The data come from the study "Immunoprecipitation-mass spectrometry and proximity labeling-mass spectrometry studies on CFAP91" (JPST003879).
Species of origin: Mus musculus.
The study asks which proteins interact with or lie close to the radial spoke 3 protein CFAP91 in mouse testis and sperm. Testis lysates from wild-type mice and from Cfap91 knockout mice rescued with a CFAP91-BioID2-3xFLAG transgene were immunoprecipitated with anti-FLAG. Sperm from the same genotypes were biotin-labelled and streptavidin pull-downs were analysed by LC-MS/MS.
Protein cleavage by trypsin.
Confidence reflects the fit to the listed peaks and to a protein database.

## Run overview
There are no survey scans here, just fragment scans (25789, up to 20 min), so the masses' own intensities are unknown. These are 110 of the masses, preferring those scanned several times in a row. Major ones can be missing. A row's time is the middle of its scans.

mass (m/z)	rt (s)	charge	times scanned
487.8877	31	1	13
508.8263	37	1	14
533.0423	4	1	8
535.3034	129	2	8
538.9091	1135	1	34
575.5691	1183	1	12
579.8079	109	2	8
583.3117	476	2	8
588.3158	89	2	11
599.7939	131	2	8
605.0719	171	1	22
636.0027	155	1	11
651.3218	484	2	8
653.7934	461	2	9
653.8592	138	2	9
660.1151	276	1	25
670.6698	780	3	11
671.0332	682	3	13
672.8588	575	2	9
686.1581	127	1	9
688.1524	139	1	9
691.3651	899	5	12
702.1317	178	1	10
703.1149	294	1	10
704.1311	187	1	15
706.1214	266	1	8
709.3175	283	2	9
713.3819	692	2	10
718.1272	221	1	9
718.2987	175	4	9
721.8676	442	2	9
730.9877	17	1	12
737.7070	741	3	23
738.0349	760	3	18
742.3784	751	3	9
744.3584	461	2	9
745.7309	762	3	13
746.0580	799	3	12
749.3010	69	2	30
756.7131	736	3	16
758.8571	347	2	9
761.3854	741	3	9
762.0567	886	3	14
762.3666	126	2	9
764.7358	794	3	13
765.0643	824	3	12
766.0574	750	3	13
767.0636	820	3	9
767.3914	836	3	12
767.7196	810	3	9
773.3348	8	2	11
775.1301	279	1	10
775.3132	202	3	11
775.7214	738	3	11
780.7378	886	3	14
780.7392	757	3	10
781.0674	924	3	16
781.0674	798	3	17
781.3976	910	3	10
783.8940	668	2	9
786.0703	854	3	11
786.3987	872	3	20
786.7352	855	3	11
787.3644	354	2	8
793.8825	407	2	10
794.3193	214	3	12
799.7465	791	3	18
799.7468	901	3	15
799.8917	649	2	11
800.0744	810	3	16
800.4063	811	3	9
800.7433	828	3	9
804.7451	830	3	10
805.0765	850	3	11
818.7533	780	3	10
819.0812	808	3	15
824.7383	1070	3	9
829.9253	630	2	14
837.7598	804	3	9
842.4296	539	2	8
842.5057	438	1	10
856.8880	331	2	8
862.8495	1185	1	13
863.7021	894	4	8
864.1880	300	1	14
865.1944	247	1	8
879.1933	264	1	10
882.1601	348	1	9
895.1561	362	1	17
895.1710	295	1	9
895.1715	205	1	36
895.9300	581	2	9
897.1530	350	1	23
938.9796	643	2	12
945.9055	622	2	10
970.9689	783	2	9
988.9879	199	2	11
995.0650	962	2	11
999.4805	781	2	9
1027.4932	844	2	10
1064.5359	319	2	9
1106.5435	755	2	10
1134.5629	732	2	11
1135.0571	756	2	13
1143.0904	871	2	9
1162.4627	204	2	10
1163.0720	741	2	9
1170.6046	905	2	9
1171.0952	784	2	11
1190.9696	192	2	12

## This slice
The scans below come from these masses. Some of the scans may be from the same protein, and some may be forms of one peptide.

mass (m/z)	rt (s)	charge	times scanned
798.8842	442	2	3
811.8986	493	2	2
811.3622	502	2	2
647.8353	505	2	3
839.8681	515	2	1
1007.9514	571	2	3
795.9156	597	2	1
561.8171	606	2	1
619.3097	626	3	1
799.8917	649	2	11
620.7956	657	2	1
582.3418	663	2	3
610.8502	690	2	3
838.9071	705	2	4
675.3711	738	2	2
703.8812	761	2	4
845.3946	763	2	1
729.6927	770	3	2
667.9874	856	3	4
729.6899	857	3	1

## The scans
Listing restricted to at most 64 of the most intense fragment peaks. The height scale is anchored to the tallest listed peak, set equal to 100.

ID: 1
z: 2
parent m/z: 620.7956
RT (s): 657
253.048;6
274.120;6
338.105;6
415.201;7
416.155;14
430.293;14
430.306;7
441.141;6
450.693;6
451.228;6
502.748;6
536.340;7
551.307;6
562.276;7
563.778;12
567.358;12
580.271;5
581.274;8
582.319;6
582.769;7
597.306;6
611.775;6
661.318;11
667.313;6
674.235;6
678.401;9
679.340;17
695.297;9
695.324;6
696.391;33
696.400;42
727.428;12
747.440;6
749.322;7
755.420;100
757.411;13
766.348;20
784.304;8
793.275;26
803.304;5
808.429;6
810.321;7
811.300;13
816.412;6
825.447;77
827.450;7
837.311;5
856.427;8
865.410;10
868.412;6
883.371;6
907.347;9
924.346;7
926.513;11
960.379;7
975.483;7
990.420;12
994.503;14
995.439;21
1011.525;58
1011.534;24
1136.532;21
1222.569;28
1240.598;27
Explained peaks:
* 430.306 = y4
* 567.358 = y5 +H
* 696.400 = y6 +E
* 825.447 = y7 +E
* 1011.525 = y8 +W
* 563.778 = y9 2+ +D
* 416.155 = b3 +NDW
* 674.235 = b5 +EE
* 811.300 = b6 +H
* 678.401 = y6-H2O
* 808.429 = y7-NH3
* 994.503 = y8-NH3
* 793.275 = b6-H2O
* 907.347 = b7-NH3
* 1240.598 = precursor
* 451.228 = EHLA internal
Best match: NDWEEHLAVK
Estimated probability: 0.99

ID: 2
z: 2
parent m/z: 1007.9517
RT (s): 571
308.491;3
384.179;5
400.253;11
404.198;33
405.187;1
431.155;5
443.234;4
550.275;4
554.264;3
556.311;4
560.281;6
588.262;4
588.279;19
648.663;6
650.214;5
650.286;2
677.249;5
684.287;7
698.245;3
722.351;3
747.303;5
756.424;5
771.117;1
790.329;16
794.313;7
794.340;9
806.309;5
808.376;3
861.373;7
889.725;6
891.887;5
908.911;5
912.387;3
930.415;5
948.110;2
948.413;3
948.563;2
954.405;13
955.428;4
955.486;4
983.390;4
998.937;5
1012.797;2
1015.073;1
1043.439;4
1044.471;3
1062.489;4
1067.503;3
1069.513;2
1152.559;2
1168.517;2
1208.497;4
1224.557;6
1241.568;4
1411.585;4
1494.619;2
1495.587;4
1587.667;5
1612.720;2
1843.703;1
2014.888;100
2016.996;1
Explained peaks:
* 404.198 = y3 +PC[Carbamidomethyl]K
* 954.405 = y7
* 1067.503 = y8 +L
* 1587.667 = y13
* 794.340 = y13 2+
* 588.279 = b5
* 790.329 = b7 +SD
* 948.413 = b9 +GT
* 1224.557 = b11 +LY
* 930.415 = b9-H2O
* 1044.471 = b10-NH3
* 1494.619 = b13-H2O
* 998.937 = precursor-H2O 2+
Best match: VTNIC[Carbamidomethyl]SDGTLYC[Carbamidomethyl]QVPC[Carbamidomethyl]K
Estimated probability: 0.90

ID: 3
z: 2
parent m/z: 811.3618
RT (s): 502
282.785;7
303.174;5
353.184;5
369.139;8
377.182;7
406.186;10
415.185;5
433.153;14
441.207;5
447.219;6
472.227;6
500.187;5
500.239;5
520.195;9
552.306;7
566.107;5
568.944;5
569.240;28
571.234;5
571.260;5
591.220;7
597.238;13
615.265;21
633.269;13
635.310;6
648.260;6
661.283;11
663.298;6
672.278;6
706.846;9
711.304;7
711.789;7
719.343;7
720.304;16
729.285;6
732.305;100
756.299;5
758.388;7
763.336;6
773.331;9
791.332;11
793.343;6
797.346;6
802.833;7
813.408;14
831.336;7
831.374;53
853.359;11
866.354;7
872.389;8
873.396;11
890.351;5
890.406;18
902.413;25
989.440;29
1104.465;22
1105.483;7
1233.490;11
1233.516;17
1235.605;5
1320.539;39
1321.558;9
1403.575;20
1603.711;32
Explained peaks:
* 406.186 = y3 +C[Carbamidomethyl]AR
* 569.240 = y4 +Y
* 732.305 = y5 +Y
* 831.374 = y6 +V
* 902.413 = y7 +A
* 989.440 = y8 +S
* 1104.465 = y9 +D
* 1233.516 = y10 +E
* 1320.539 = y11 +S
* 711.304 = y12 2+ +T
* 633.269 = b6
* 720.304 = b7 +S
* 791.332 = b8 +A
* 890.406 = b9 +V
* 1403.575 = y12-H2O
* 500.239 = b5-H2O
* 615.265 = b6-H2O
* 773.331 = b8-H2O
* 872.389 = b9-H2O
* 763.336 = a8
* 802.833 = precursor-NH3 2+
* 433.153 = TSED internal
Best match: SLTSEDSAVYYC[Carbamidomethyl]AR
Estimated probability: 0.98

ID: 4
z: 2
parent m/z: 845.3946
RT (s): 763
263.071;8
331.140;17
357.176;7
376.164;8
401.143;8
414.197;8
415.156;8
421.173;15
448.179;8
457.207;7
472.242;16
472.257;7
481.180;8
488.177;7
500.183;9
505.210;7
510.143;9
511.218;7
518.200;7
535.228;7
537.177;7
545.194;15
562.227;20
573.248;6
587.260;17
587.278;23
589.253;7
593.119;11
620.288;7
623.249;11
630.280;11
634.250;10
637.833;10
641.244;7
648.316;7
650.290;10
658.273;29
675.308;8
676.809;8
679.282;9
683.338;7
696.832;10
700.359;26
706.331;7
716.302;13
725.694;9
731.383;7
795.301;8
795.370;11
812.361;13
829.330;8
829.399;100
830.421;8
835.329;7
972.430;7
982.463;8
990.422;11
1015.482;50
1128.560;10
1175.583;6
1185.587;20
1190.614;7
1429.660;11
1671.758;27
Explained peaks:
* 472.257 = y4
* 587.278 = y5 +D
* 700.359 = y6 +I
* 829.399 = y7 +E
* 1015.482 = y8 +W
* 1128.560 = y9 +L
* 1185.587 = y10 +G
* 376.164 = b3 +[Carbamidomethyl]-GFN
* 505.210 = b4 +E
* 562.227 = b5 +G
* 675.308 = b6 +L
* 990.422 = b8 +WE
* 683.338 = y6-NH3
* 706.331 = y12-NH3 2+
* 488.177 = b4-NH3
* 545.194 = b5-NH3
* 658.273 = b6-NH3
* 972.430 = b8-H2O
* 414.197 = NEGL internal
* 448.179 = FNEG internal
Best match: [Carbamidomethyl]-GFNEGLWEIDNNPK
Estimated probability: 0.50

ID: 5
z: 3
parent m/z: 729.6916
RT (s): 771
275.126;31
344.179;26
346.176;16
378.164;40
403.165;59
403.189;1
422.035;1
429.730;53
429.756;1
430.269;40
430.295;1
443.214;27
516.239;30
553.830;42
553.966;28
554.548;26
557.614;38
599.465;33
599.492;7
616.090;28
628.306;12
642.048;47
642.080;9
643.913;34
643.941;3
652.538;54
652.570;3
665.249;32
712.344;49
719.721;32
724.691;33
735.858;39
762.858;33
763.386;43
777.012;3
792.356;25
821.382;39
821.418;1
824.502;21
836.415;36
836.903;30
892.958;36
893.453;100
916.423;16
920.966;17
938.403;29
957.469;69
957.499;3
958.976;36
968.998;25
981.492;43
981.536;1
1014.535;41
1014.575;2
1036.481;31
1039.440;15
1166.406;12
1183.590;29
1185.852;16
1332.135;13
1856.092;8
Explained peaks:
* 981.492 = y7
* 712.344 = y11 2+
* 836.415 = y13 2+ +FT
* 892.958 = y14 2+ +L
* 957.469 = y15 2+ +E
* 403.165 = b3 +C[Carbamidomethyl]LE
* 516.239 = b4 +L
Best match: C[Carbamidomethyl]LELFTELAED[Carbamidomethyl]KENYKK
Estimated probability: 0.15
Alternatives: C[Carbamidomethyl]LELFTELAEDKE[Carbamidomethyl]NYKK (confidence 0.10); C[Carbamidomethyl]LELFTELAEDK[Carbamidomethyl]ENYKK (confidence 0.05); C[Carbamidomethyl]LELFTELAEDKENYK[Carbamidomethyl]K (confidence 0.05)
The peaks do not settle the modification site.

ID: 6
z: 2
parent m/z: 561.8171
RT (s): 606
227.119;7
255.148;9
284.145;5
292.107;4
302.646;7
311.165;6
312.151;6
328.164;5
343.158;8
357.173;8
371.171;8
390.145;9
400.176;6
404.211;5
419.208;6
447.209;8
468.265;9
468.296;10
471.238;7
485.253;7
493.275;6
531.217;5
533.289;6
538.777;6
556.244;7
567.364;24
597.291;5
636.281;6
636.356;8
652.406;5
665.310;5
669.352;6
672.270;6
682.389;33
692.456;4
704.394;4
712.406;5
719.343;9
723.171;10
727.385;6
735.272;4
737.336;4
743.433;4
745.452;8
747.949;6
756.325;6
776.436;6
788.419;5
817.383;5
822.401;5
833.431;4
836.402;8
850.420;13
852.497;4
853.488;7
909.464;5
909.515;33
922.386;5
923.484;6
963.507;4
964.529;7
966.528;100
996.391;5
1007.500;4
Explained peaks: none
Best match: no peptide assigned

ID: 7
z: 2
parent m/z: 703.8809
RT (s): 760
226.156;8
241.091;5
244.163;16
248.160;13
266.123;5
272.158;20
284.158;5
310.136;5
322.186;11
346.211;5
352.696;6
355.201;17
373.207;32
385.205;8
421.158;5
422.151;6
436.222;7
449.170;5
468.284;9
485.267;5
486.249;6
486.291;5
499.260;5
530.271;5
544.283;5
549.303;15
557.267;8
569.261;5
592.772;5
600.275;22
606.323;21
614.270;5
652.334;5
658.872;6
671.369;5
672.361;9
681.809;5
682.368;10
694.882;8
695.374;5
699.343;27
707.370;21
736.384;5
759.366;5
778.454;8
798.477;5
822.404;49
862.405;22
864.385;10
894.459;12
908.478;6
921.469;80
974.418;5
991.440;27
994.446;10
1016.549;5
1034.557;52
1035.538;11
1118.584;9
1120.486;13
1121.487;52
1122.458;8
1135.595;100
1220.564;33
Explained peaks:
* 248.160 = y2 +TK
* 436.222 = y4 +GM
* 549.303 = y5 +I
* 606.323 = y6 +G
* 707.370 = y7 +T
* 822.404 = y8 +D
* 921.469 = y9 +V
* 1034.557 = y10 +I
* 1135.595 = y11 +T
* 272.158 = b2 +[Carbamidomethyl]-TL
* 373.207 = b3 +T
* 486.291 = b4 +I
* 1016.549 = y10-H2O
* 1118.584 = y11-NH3
* 355.201 = b3-H2O
* 468.284 = b4-H2O
* 682.368 = b6-H2O
* 244.163 = a2
* 694.882 = precursor-H2O 2+
* 695.374 = precursor-NH3 2+
Best match: [Carbamidomethyl]-TLTIVDTGIGMTK
Estimated probability: 0.35
Alternatives: [Carbamidomethyl]-TLTLVDTGIGMTK (confidence 0.35)
I/L variants: identical fragment masses.

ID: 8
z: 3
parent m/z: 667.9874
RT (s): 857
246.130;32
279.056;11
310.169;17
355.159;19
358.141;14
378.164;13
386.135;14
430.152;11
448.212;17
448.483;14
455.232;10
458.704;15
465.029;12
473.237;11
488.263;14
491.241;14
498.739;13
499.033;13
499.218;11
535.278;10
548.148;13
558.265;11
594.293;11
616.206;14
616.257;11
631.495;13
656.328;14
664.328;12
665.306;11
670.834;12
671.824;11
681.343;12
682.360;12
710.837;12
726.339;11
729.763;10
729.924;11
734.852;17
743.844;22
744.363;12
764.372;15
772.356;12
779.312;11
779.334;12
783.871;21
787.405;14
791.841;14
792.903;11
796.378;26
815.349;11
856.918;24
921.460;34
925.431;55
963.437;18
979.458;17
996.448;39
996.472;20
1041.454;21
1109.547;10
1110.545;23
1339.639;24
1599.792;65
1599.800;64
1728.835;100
Explained peaks:
* 681.343 = y5
* 796.378 = y6 +D
* 925.431 = y7 +E
* 996.472 = y8 +A
* 498.739 = y8 2+
* 1109.547 = y9 +L
* 1339.639 = y11 +TE
* 743.844 = y12 2+ +F
* 1599.792 = y13 +L
* 1728.835 = y14 +E
* 921.460 = y15 2+ +L
* 764.372 = b6
* 664.328 = y5-NH3
* 734.852 = y12-H2O 2+
* 246.130 = a2
* 378.164 = FTE internal
Best match: C[Carbamidomethyl]LELFTELAEDKENYK
Estimated probability: 0.99

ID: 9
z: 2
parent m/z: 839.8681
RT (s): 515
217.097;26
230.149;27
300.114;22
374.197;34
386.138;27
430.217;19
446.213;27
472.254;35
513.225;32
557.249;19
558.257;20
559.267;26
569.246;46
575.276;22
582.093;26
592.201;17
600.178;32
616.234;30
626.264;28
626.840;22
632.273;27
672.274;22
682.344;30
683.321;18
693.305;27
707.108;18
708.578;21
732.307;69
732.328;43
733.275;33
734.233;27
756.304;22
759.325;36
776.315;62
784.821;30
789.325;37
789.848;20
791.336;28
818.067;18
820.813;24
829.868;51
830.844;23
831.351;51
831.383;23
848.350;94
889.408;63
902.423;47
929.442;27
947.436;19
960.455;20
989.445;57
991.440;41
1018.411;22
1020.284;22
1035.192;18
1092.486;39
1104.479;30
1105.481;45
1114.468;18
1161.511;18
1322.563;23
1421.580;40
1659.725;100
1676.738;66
Compared with scan 3, the neutral mass is about 57.01 Da heavier. The peaks in common include that scan's y4, y5, y6, y7, y8 and y9. Moved by the same mass: that scan's b8 to 848.350, b9 to 947.436.
Explained peaks:
* 569.246 = y4
* 732.307 = y5 +Y
* 831.383 = y6 +V
* 902.423 = y7 +A
* 989.445 = y8 +S
* 1104.479 = y9 +D
* 1421.580 = y12 +TSE
* 575.276 = b5
* 848.350 = b8 +DSA
* 947.436 = b9 +V
* 557.249 = b5-H2O
* 672.274 = b6-H2O
* 759.325 = b7-H2O
* 1092.486 = b10-H2O
* 230.149 = a2
* 831.351 = precursor-NH3 2+
Best match: [Carbamidomethyl]-SLTSEDSAVYYC[Carbamidomethyl]AR
Estimated probability: 0.70

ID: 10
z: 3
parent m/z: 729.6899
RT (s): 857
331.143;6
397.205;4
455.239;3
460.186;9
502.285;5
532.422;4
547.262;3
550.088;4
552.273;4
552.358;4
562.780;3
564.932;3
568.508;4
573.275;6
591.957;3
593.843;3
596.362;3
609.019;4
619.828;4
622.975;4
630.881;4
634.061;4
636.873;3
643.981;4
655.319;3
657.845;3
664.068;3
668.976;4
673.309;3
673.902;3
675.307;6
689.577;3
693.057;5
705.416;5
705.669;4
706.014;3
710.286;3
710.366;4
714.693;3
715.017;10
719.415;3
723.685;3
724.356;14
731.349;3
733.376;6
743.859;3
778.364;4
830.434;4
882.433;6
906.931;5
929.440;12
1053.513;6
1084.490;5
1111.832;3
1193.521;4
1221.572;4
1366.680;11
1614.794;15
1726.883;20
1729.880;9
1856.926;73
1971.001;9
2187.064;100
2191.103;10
Explained peaks:
* 1053.513 = y8
* 562.780 = y9 2+ +A
* 1366.680 = y11 +EL
* 1614.794 = y13 +FT
* 1856.926 = y15 +EL
* 331.143 = b2 +[Carbamidomethyl]-C[Carbamidomethyl]L
* 460.186 = b3 +E
* 573.275 = b4 +L
* 723.685 = precursor-H2O 3+
* 2187.064 = precursor
Best match: [Carbamidomethyl]-C[Carbamidomethyl]LELFTELAEDKENYKK
Estimated probability: 0.35

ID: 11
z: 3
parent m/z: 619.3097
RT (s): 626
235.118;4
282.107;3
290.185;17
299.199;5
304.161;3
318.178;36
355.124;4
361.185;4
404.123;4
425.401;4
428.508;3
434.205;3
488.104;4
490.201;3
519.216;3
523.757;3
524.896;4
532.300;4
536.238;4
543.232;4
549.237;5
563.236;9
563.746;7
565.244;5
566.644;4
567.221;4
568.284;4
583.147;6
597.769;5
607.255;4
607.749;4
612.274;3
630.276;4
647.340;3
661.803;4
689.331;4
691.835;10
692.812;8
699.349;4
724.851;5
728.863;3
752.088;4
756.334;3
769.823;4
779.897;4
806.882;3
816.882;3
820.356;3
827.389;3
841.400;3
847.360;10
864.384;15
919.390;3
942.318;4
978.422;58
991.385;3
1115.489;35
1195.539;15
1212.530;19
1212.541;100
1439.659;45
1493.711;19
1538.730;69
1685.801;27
Explained peaks:
* 647.340 = y5
* 864.384 = y7 +C[Carbamidomethyl]G
* 978.422 = y8 +N
* 1115.489 = y9 +H
* 1212.541 = y10 +P
* 691.835 = y12 2+ +GI
* 1538.730 = y14 +VG
* 1685.801 = y15 +F
* 318.178 = b2 +[Carbamidomethyl]-IF
* 1439.659 = b13
* 841.400 = b15 2+ +EL
* 847.360 = y7-NH3
* 549.237 = y9-H2O 2+
* 1195.539 = y10-NH3
* 597.769 = y10-H2O 2+
* 290.185 = a2
* 235.118 = PH internal
* 361.185 = FVGG internal
Best match: [Carbamidomethyl]-IFVGGIPHNC[Carbamidomethyl]GETELR
Estimated probability: 0.85

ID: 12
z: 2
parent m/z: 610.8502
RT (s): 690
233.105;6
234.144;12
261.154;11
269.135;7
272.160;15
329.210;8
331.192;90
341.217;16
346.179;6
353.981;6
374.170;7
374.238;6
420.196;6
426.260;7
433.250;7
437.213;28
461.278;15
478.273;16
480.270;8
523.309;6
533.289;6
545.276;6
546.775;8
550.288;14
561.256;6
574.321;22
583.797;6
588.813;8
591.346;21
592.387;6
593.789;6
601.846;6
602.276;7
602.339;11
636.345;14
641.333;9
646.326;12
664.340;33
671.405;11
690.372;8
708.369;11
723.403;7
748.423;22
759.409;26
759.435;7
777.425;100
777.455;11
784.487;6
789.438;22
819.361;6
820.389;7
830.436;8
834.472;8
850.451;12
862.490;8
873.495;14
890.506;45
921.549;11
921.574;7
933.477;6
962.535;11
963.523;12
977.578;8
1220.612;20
Explained peaks:
* 234.144 = y2 +SK
* 671.405 = y6
* 784.487 = y7 +I
* 921.549 = y8 +H
* 461.278 = y8 2+
* 437.213 = b3 +[Carbamidomethyl]-ELH
* 664.340 = b5 +IN
* 777.425 = b6 +L
* 890.506 = b7 +I
* 646.326 = b5-H2O
* 759.409 = b6-H2O
* 272.160 = a2
* 636.345 = a5
* 601.846 = precursor-H2O 2+
* 602.339 = precursor-NH3 2+
* 341.217 = INL internal
* 478.273 = LHIN internal
Best match: [Carbamidomethyl]-ELHINLIPSK
Estimated probability: 0.70

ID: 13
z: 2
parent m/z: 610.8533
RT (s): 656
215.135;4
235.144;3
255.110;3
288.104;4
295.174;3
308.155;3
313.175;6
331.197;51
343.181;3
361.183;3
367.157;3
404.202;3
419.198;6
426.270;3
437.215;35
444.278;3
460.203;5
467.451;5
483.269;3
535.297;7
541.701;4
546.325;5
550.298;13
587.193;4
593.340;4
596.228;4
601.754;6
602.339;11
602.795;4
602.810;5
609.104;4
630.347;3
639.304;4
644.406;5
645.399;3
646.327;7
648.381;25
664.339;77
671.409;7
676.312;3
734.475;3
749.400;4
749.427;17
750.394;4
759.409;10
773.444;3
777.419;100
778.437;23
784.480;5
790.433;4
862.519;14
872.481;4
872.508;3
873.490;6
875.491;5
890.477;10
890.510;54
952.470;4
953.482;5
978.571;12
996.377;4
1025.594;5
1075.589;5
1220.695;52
Explained peaks:
* 331.197 = y3 +PSK
* 444.278 = y4 +I
* 671.409 = y6 +NL
* 784.480 = y7 +I
* 978.571 = y8 +H[Carbamidomethyl]
* 546.325 = y9 2+ +L
* 437.215 = b3 +ELH[Carbamidomethyl]
* 550.298 = b4 +I
* 664.339 = b5 +N
* 777.419 = b6 +L
* 890.510 = b7 +I
* 426.270 = y4-H2O
* 419.198 = b3-H2O
* 646.327 = b5-H2O
* 759.409 = b6-H2O
* 872.508 = b7-H2O
* 873.490 = b7-NH3
* 215.135 = a2
* 749.427 = a6
* 602.339 = precursor-NH3 2+
* 1220.695 = precursor
* 535.297 = LH[Carbamidomethyl]IN internal
Best match: ELH[Carbamidomethyl]INLIPSK
Estimated probability: 0.75

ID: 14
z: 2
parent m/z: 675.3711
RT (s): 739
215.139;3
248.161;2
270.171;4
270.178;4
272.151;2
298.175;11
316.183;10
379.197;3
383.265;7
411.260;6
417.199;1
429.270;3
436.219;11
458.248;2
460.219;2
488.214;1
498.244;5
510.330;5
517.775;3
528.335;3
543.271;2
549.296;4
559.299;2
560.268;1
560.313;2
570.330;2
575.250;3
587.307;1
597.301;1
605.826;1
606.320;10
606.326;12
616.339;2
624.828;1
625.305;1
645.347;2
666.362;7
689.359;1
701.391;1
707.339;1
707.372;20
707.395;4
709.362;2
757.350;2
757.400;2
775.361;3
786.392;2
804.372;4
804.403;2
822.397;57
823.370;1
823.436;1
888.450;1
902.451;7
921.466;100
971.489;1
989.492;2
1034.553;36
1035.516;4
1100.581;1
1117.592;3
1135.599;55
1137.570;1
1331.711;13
Explained peaks:
* 248.161 = y2 +TK
* 379.197 = y3 +M
* 436.219 = y4 +G
* 549.296 = y5 +I
* 606.326 = y6 +G
* 707.372 = y7 +T
* 822.397 = y8 +D
* 921.466 = y9 +V
* 1034.553 = y10 +I
* 517.775 = y10 2+
* 1135.599 = y11 +T
* 215.139 = b2 +TL
* 316.183 = b3 +T
* 429.270 = b4 +I
* 528.335 = b5 +V
* 689.359 = y7-H2O
* 1117.592 = y11-H2O
* 559.299 = y11-H2O 2+
* 616.339 = y12-NH3 2+
* 298.175 = b3-H2O
* 411.260 = b4-H2O
* 510.330 = b5-H2O
* 666.362 = precursor-H2O 2+
Best match: TLTIVDTGIGMTK
Estimated probability: 0.50
Alternatives: TLTLVDTGIGMTK (confidence 0.50)
I/L variants: identical fragment masses.

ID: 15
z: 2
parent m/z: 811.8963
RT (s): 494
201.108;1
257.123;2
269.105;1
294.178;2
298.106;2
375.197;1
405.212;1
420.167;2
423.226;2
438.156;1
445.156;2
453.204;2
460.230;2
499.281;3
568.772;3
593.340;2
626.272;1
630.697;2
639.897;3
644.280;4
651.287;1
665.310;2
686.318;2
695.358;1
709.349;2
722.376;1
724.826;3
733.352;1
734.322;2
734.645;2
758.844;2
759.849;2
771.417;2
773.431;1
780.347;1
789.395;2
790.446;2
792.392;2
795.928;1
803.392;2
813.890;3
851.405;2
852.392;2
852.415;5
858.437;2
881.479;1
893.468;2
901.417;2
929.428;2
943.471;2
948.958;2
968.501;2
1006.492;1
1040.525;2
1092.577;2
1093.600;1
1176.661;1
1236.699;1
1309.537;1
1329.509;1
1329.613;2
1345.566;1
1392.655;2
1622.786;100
Explained peaks:
* 294.178 = y2 +FK
* 423.226 = y3 +E
* 593.340 = y5 +GI
* 722.376 = y6 +E
* 851.405 = y7 +E
* 1092.577 = y9 +LK
* 644.280 = b5
* 901.417 = b7 +KE
* 1329.613 = b11
* 665.310 = b11 2+
* 405.212 = y3-H2O
* 626.272 = b5-H2O
* 803.392 = precursor-NH3 2+
* 1622.786 = precursor
Best match: [Carbamidomethyl]-SEEQLKEEGIEFK
Estimated probability: 0.30

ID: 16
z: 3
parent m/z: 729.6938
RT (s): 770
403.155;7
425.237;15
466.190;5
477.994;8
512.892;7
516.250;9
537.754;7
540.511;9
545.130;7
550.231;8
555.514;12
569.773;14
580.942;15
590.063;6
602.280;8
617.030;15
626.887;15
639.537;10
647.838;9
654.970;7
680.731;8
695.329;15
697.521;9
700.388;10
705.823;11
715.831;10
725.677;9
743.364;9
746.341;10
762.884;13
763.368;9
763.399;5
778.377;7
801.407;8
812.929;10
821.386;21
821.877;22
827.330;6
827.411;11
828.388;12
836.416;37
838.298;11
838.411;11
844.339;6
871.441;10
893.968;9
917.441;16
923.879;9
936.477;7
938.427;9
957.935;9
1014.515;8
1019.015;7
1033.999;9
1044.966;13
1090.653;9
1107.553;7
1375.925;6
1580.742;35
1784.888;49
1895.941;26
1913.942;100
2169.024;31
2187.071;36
Explained peaks:
* 647.838 = y10 2+
* 762.884 = y12 2+ +TE
* 836.416 = y13 2+ +F
* 1784.888 = y14 +L
* 1913.942 = y15 +E
* 516.250 = b4
* 827.411 = y13-H2O 2+
* 1895.941 = y15-H2O
* 2187.071 = precursor
Best match: C[Carbamidomethyl]LELFTELAED[Carbamidomethyl]KENYKK
Estimated probability: 0.10
Alternatives: C[Carbamidomethyl]LELFTELAEDKE[Carbamidomethyl]NYKK (confidence 0.10); C[Carbamidomethyl]LELFTELAE[Carbamidomethyl]DKENYKK (confidence 0.10); C[Carbamidomethyl]LELFTELAEDK[Carbamidomethyl]ENYKK (confidence 0.05)
The peaks do not settle the modification site.

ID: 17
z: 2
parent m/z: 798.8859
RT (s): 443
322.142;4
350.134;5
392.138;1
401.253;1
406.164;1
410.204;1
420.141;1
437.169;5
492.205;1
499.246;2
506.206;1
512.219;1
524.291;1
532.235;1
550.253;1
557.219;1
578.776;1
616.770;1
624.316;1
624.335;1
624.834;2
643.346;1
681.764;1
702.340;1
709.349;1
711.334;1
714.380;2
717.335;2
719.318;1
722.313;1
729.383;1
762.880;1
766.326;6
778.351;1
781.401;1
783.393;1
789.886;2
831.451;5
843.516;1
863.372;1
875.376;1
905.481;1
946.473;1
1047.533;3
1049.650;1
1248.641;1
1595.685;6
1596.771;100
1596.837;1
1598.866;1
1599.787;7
Explained peaks:
* 831.451 = y8
* 946.473 = y9 +D
* 1047.533 = y10 +T
* 624.335 = y12 2+ +SL
* 350.134 = b2 +[Carbamidomethyl]-YE
* 437.169 = b3 +S
* 550.253 = b4 +L
* 766.326 = b6 +TD
* 863.372 = b7 +P
* 532.235 = b4-H2O
* 717.335 = b13-NH3 2+
* 322.142 = a2
* 789.886 = precursor-H2O 2+
* 1596.771 = precursor
Best match: [Carbamidomethyl]-YESLTDPSKLDSGK
Estimated probability: 0.40

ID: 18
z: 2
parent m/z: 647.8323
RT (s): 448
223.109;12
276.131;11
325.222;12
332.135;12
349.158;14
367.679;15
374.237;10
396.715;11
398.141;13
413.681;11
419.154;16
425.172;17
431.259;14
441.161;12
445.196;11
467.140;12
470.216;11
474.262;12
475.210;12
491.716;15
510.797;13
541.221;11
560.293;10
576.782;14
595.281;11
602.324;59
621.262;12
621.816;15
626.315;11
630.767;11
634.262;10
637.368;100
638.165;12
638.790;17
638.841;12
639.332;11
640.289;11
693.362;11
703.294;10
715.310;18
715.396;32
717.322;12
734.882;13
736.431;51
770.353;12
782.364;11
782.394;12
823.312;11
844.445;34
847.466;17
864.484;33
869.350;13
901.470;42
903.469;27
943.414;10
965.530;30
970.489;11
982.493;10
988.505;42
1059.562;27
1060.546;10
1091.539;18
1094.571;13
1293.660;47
Explained peaks:
* 736.431 = y6
* 864.484 = y7 +Q
* 965.530 = y8 +T
* 1094.571 = y9 +E
* 474.262 = y8-H2O 2+
* 541.221 = b5-H2O
* 640.289 = b6-H2O
Best match: EAETQVTYVVR
Estimated probability: 0.99

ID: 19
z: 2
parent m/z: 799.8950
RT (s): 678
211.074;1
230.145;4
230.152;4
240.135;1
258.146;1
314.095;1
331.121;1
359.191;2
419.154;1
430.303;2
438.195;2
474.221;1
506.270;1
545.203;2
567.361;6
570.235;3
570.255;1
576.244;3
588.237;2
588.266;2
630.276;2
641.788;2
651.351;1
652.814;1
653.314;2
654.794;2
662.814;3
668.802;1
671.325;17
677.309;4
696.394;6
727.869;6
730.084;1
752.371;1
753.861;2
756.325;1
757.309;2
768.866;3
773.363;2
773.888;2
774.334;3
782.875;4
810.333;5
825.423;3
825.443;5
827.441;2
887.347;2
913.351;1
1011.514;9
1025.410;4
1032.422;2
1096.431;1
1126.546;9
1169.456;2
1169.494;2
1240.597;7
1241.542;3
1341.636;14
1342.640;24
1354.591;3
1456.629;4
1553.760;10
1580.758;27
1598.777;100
Compared with scan 1, the neutral mass is about 358.20 Da heavier. Shared peaks include that scan's y4, y5, y6, y7 and y8. Shifted by that mass: scan 1's b5 to 1032.422 (b8 here), b6 to 1169.494 (b9 here).
Explained peaks:
* 430.303 = y4
* 567.361 = y5 +H
* 696.394 = y6 +E
* 825.443 = y7 +E
* 1011.514 = y8 +W
* 506.270 = y8 2+
* 1126.546 = y9 +D
* 1240.597 = y10 +N
* 1341.636 = y11 +T
* 671.325 = y11 2+
* 727.869 = y12 2+ +L
* 258.146 = b2 +[Carbamidomethyl]-SL
* 359.191 = b3 +T
* 588.266 = b5 +ND
* 774.334 = b6 +W
* 1032.422 = b8 +EE
* 1169.494 = b9 +H
* 641.788 = b10 2+ +L
* 677.309 = b11 2+ +A
* 662.814 = y11-NH3 2+
* 240.135 = b2-H2O
* 570.255 = b5-H2O
* 756.325 = b6-H2O
* 757.309 = b6-NH3
* 576.244 = b9-H2O 2+
* 668.802 = b11-NH3 2+
* 230.152 = a2
* 1598.777 = precursor
* 545.203 = NDWE internal
Best match: [Carbamidomethyl]-SLTNDWEEHLAVK
Estimated probability: 0.75

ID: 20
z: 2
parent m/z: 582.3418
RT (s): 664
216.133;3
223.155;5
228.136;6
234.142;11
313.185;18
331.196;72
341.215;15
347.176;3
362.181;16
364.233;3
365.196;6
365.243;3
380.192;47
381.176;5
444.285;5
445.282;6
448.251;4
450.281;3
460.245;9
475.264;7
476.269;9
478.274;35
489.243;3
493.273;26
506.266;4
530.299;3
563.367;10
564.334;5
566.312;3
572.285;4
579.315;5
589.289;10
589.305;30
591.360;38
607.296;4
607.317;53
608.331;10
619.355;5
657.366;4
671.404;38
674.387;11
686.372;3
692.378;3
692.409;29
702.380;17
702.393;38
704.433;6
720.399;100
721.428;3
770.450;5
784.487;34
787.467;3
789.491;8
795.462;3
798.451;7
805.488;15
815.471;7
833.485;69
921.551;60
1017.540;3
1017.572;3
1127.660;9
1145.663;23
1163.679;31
Explained peaks:
* 234.142 = y2 +SK
* 331.196 = y3 +P
* 444.285 = y4 +I
* 671.404 = y6 +NL
* 784.487 = y7 +I
* 921.551 = y8 +H
* 380.192 = b3 +ELH
* 493.273 = b4 +I
* 607.317 = b5 +N
* 720.399 = b6 +L
* 833.485 = b7 +I
* 1017.572 = b9 +PS
* 216.133 = y2-H2O
* 313.185 = y3-H2O
* 362.181 = b3-H2O
* 475.264 = b4-H2O
* 589.305 = b5-H2O
* 702.393 = b6-H2O
* 815.471 = b7-H2O
* 692.409 = a6
* 805.488 = a7
* 1163.679 = precursor
* 341.215 = INL internal
* 364.233 = LHI internal
* 478.274 = LHIN internal
Best match: ELHINLIPSK
Estimated probability: 0.99

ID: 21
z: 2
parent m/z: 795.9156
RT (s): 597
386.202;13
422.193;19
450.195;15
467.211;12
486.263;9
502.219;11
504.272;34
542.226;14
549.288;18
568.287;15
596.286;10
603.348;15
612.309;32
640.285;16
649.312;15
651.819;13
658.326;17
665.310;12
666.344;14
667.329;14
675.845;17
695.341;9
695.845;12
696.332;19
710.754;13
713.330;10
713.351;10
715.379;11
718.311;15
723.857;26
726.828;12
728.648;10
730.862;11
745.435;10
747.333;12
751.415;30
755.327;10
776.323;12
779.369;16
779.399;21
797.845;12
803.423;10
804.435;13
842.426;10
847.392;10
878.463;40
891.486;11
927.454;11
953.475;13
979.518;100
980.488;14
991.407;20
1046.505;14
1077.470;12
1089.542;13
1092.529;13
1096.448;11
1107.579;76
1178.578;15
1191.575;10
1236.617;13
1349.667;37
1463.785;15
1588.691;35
Explained peaks:
* 504.272 = y4
* 603.348 = y5 +V
* 878.463 = y8 +GAF
* 979.518 = y9 +T
* 1107.579 = y10 +Q
* 1349.667 = y12 +NQ
* 612.309 = b5
* 713.351 = b6 +T
* 486.263 = y4-H2O
* 803.423 = y7-H2O
* 804.435 = y7-NH3
* 1089.542 = y10-H2O
* 666.344 = y12-H2O 2+
* 695.341 = b6-H2O
* 696.332 = b6-NH3
Best match: [Carbamidomethyl]-AINQQTGAFVEISR
Estimated probability: 0.30

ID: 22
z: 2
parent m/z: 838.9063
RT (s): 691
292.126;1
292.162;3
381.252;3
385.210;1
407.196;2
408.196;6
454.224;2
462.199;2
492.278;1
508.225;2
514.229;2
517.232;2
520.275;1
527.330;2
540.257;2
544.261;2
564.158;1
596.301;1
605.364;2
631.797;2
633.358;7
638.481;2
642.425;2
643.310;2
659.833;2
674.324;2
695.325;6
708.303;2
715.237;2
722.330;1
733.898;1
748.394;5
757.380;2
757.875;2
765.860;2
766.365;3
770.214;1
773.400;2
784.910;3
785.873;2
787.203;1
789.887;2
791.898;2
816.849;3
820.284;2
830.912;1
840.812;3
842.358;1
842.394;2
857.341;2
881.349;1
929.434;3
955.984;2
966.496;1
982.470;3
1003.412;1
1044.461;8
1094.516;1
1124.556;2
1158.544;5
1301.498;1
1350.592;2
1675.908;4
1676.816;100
Explained peaks:
* 695.325 = y5
* 842.394 = y6 +F
* 929.434 = y7 +S
* 1044.461 = y8 +D
* 757.380 = y12 2+
* 292.162 = b2 +YK
* 407.196 = b3 +D
* 520.275 = b4 +I
* 633.358 = b5 +I
* 748.394 = b6 +D
* 982.470 = b8 +SF
* 765.860 = b12 2+
* 514.229 = y8-NH3 2+
* 492.278 = a4
* 605.364 = a5
* 1676.816 = precursor
* 757.875 = y12 2+ iso1
* 766.365 = b12 2+ iso1
Best match: YKDIIDSFYQEQK
Estimated probability: 0.99

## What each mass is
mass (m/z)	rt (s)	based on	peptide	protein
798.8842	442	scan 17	[Carbamidomethyl]-YESLTDPSKLDSGK (only a guess)	Hsp90aa1 (or a close relative), if the peptide is right
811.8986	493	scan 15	[Carbamidomethyl]-SEEQLKEEGIEFK (only a guess)	Dld, if the peptide is right
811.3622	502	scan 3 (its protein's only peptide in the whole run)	SLTSEDSAVYYC[Carbamidomethyl]AR	Ighv1-72 (or a close relative) (rests on one peptide)
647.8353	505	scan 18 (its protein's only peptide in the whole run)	EAETQVTYVVR	Adam3 (rests on one peptide)
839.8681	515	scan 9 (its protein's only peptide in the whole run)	[Carbamidomethyl]-SLTSEDSAVYYC[Carbamidomethyl]AR (uncertain)	Ighv1-72 (or a close relative), if the peptide is right (rests on one peptide)
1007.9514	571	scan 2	VTNIC[Carbamidomethyl]SDGTLYC[Carbamidomethyl]QVPC[Carbamidomethyl]K	Tdrd7
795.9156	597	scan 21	[Carbamidomethyl]-AINQQTGAFVEISR (only a guess)	Khsrp, if the peptide is right
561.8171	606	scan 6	unknown	-
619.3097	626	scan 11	[Carbamidomethyl]-IFVGGIPHNC[Carbamidomethyl]GETELR	Dazap1
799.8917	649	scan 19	[Carbamidomethyl]-SLTNDWEEHLAVK (uncertain)	Hsp90aa1, if the peptide is right
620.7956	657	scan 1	NDWEEHLAVK	Hsp90aa1
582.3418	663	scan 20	ELHINLIPSK	Hsp90aa1
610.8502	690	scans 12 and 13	ELH[Carbamidomethyl]INLIPSK (uncertain)	Hsp90aa1, if the peptide is right
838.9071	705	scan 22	YKDIIDSFYQEQK	Acsbg1
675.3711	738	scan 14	TLTIVDTGIGMTK (I or L uncertain)	Hsp90aa1 (or a close relative)
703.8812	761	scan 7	[Carbamidomethyl]-TLTIVDTGIGMTK (only a guess)	Hsp90aa1 (or a close relative), if the peptide is right
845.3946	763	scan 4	[Carbamidomethyl]-GFNEGLWEIDNNPK (only a guess)	Psip1, if the peptide is right
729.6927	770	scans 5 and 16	C[Carbamidomethyl]LELFTELAED[Carbamidomethyl]KENYKK (only a guess)	Hsp90aa1, if the peptide is right
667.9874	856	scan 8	C[Carbamidomethyl]LELFTELAEDKENYK	Hsp90aa1
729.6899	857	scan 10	[Carbamidomethyl]-C[Carbamidomethyl]LELFTELAEDKENYKK (only a guess)	Hsp90aa1, if the peptide is right

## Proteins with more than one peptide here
- Scans 1, 8, 14 and 20: 4 peptides of Heat shock protein HSP 90-alpha (Hsp90aa1, P07901). These scans cover residues 75-84, 88-100, 319-328 and 421-436 of its 733 residues. 1 of the peptides could also come from a close relative. Scans 5, 7, 10, 12, 13, 16, 17 and 19 may belong here too.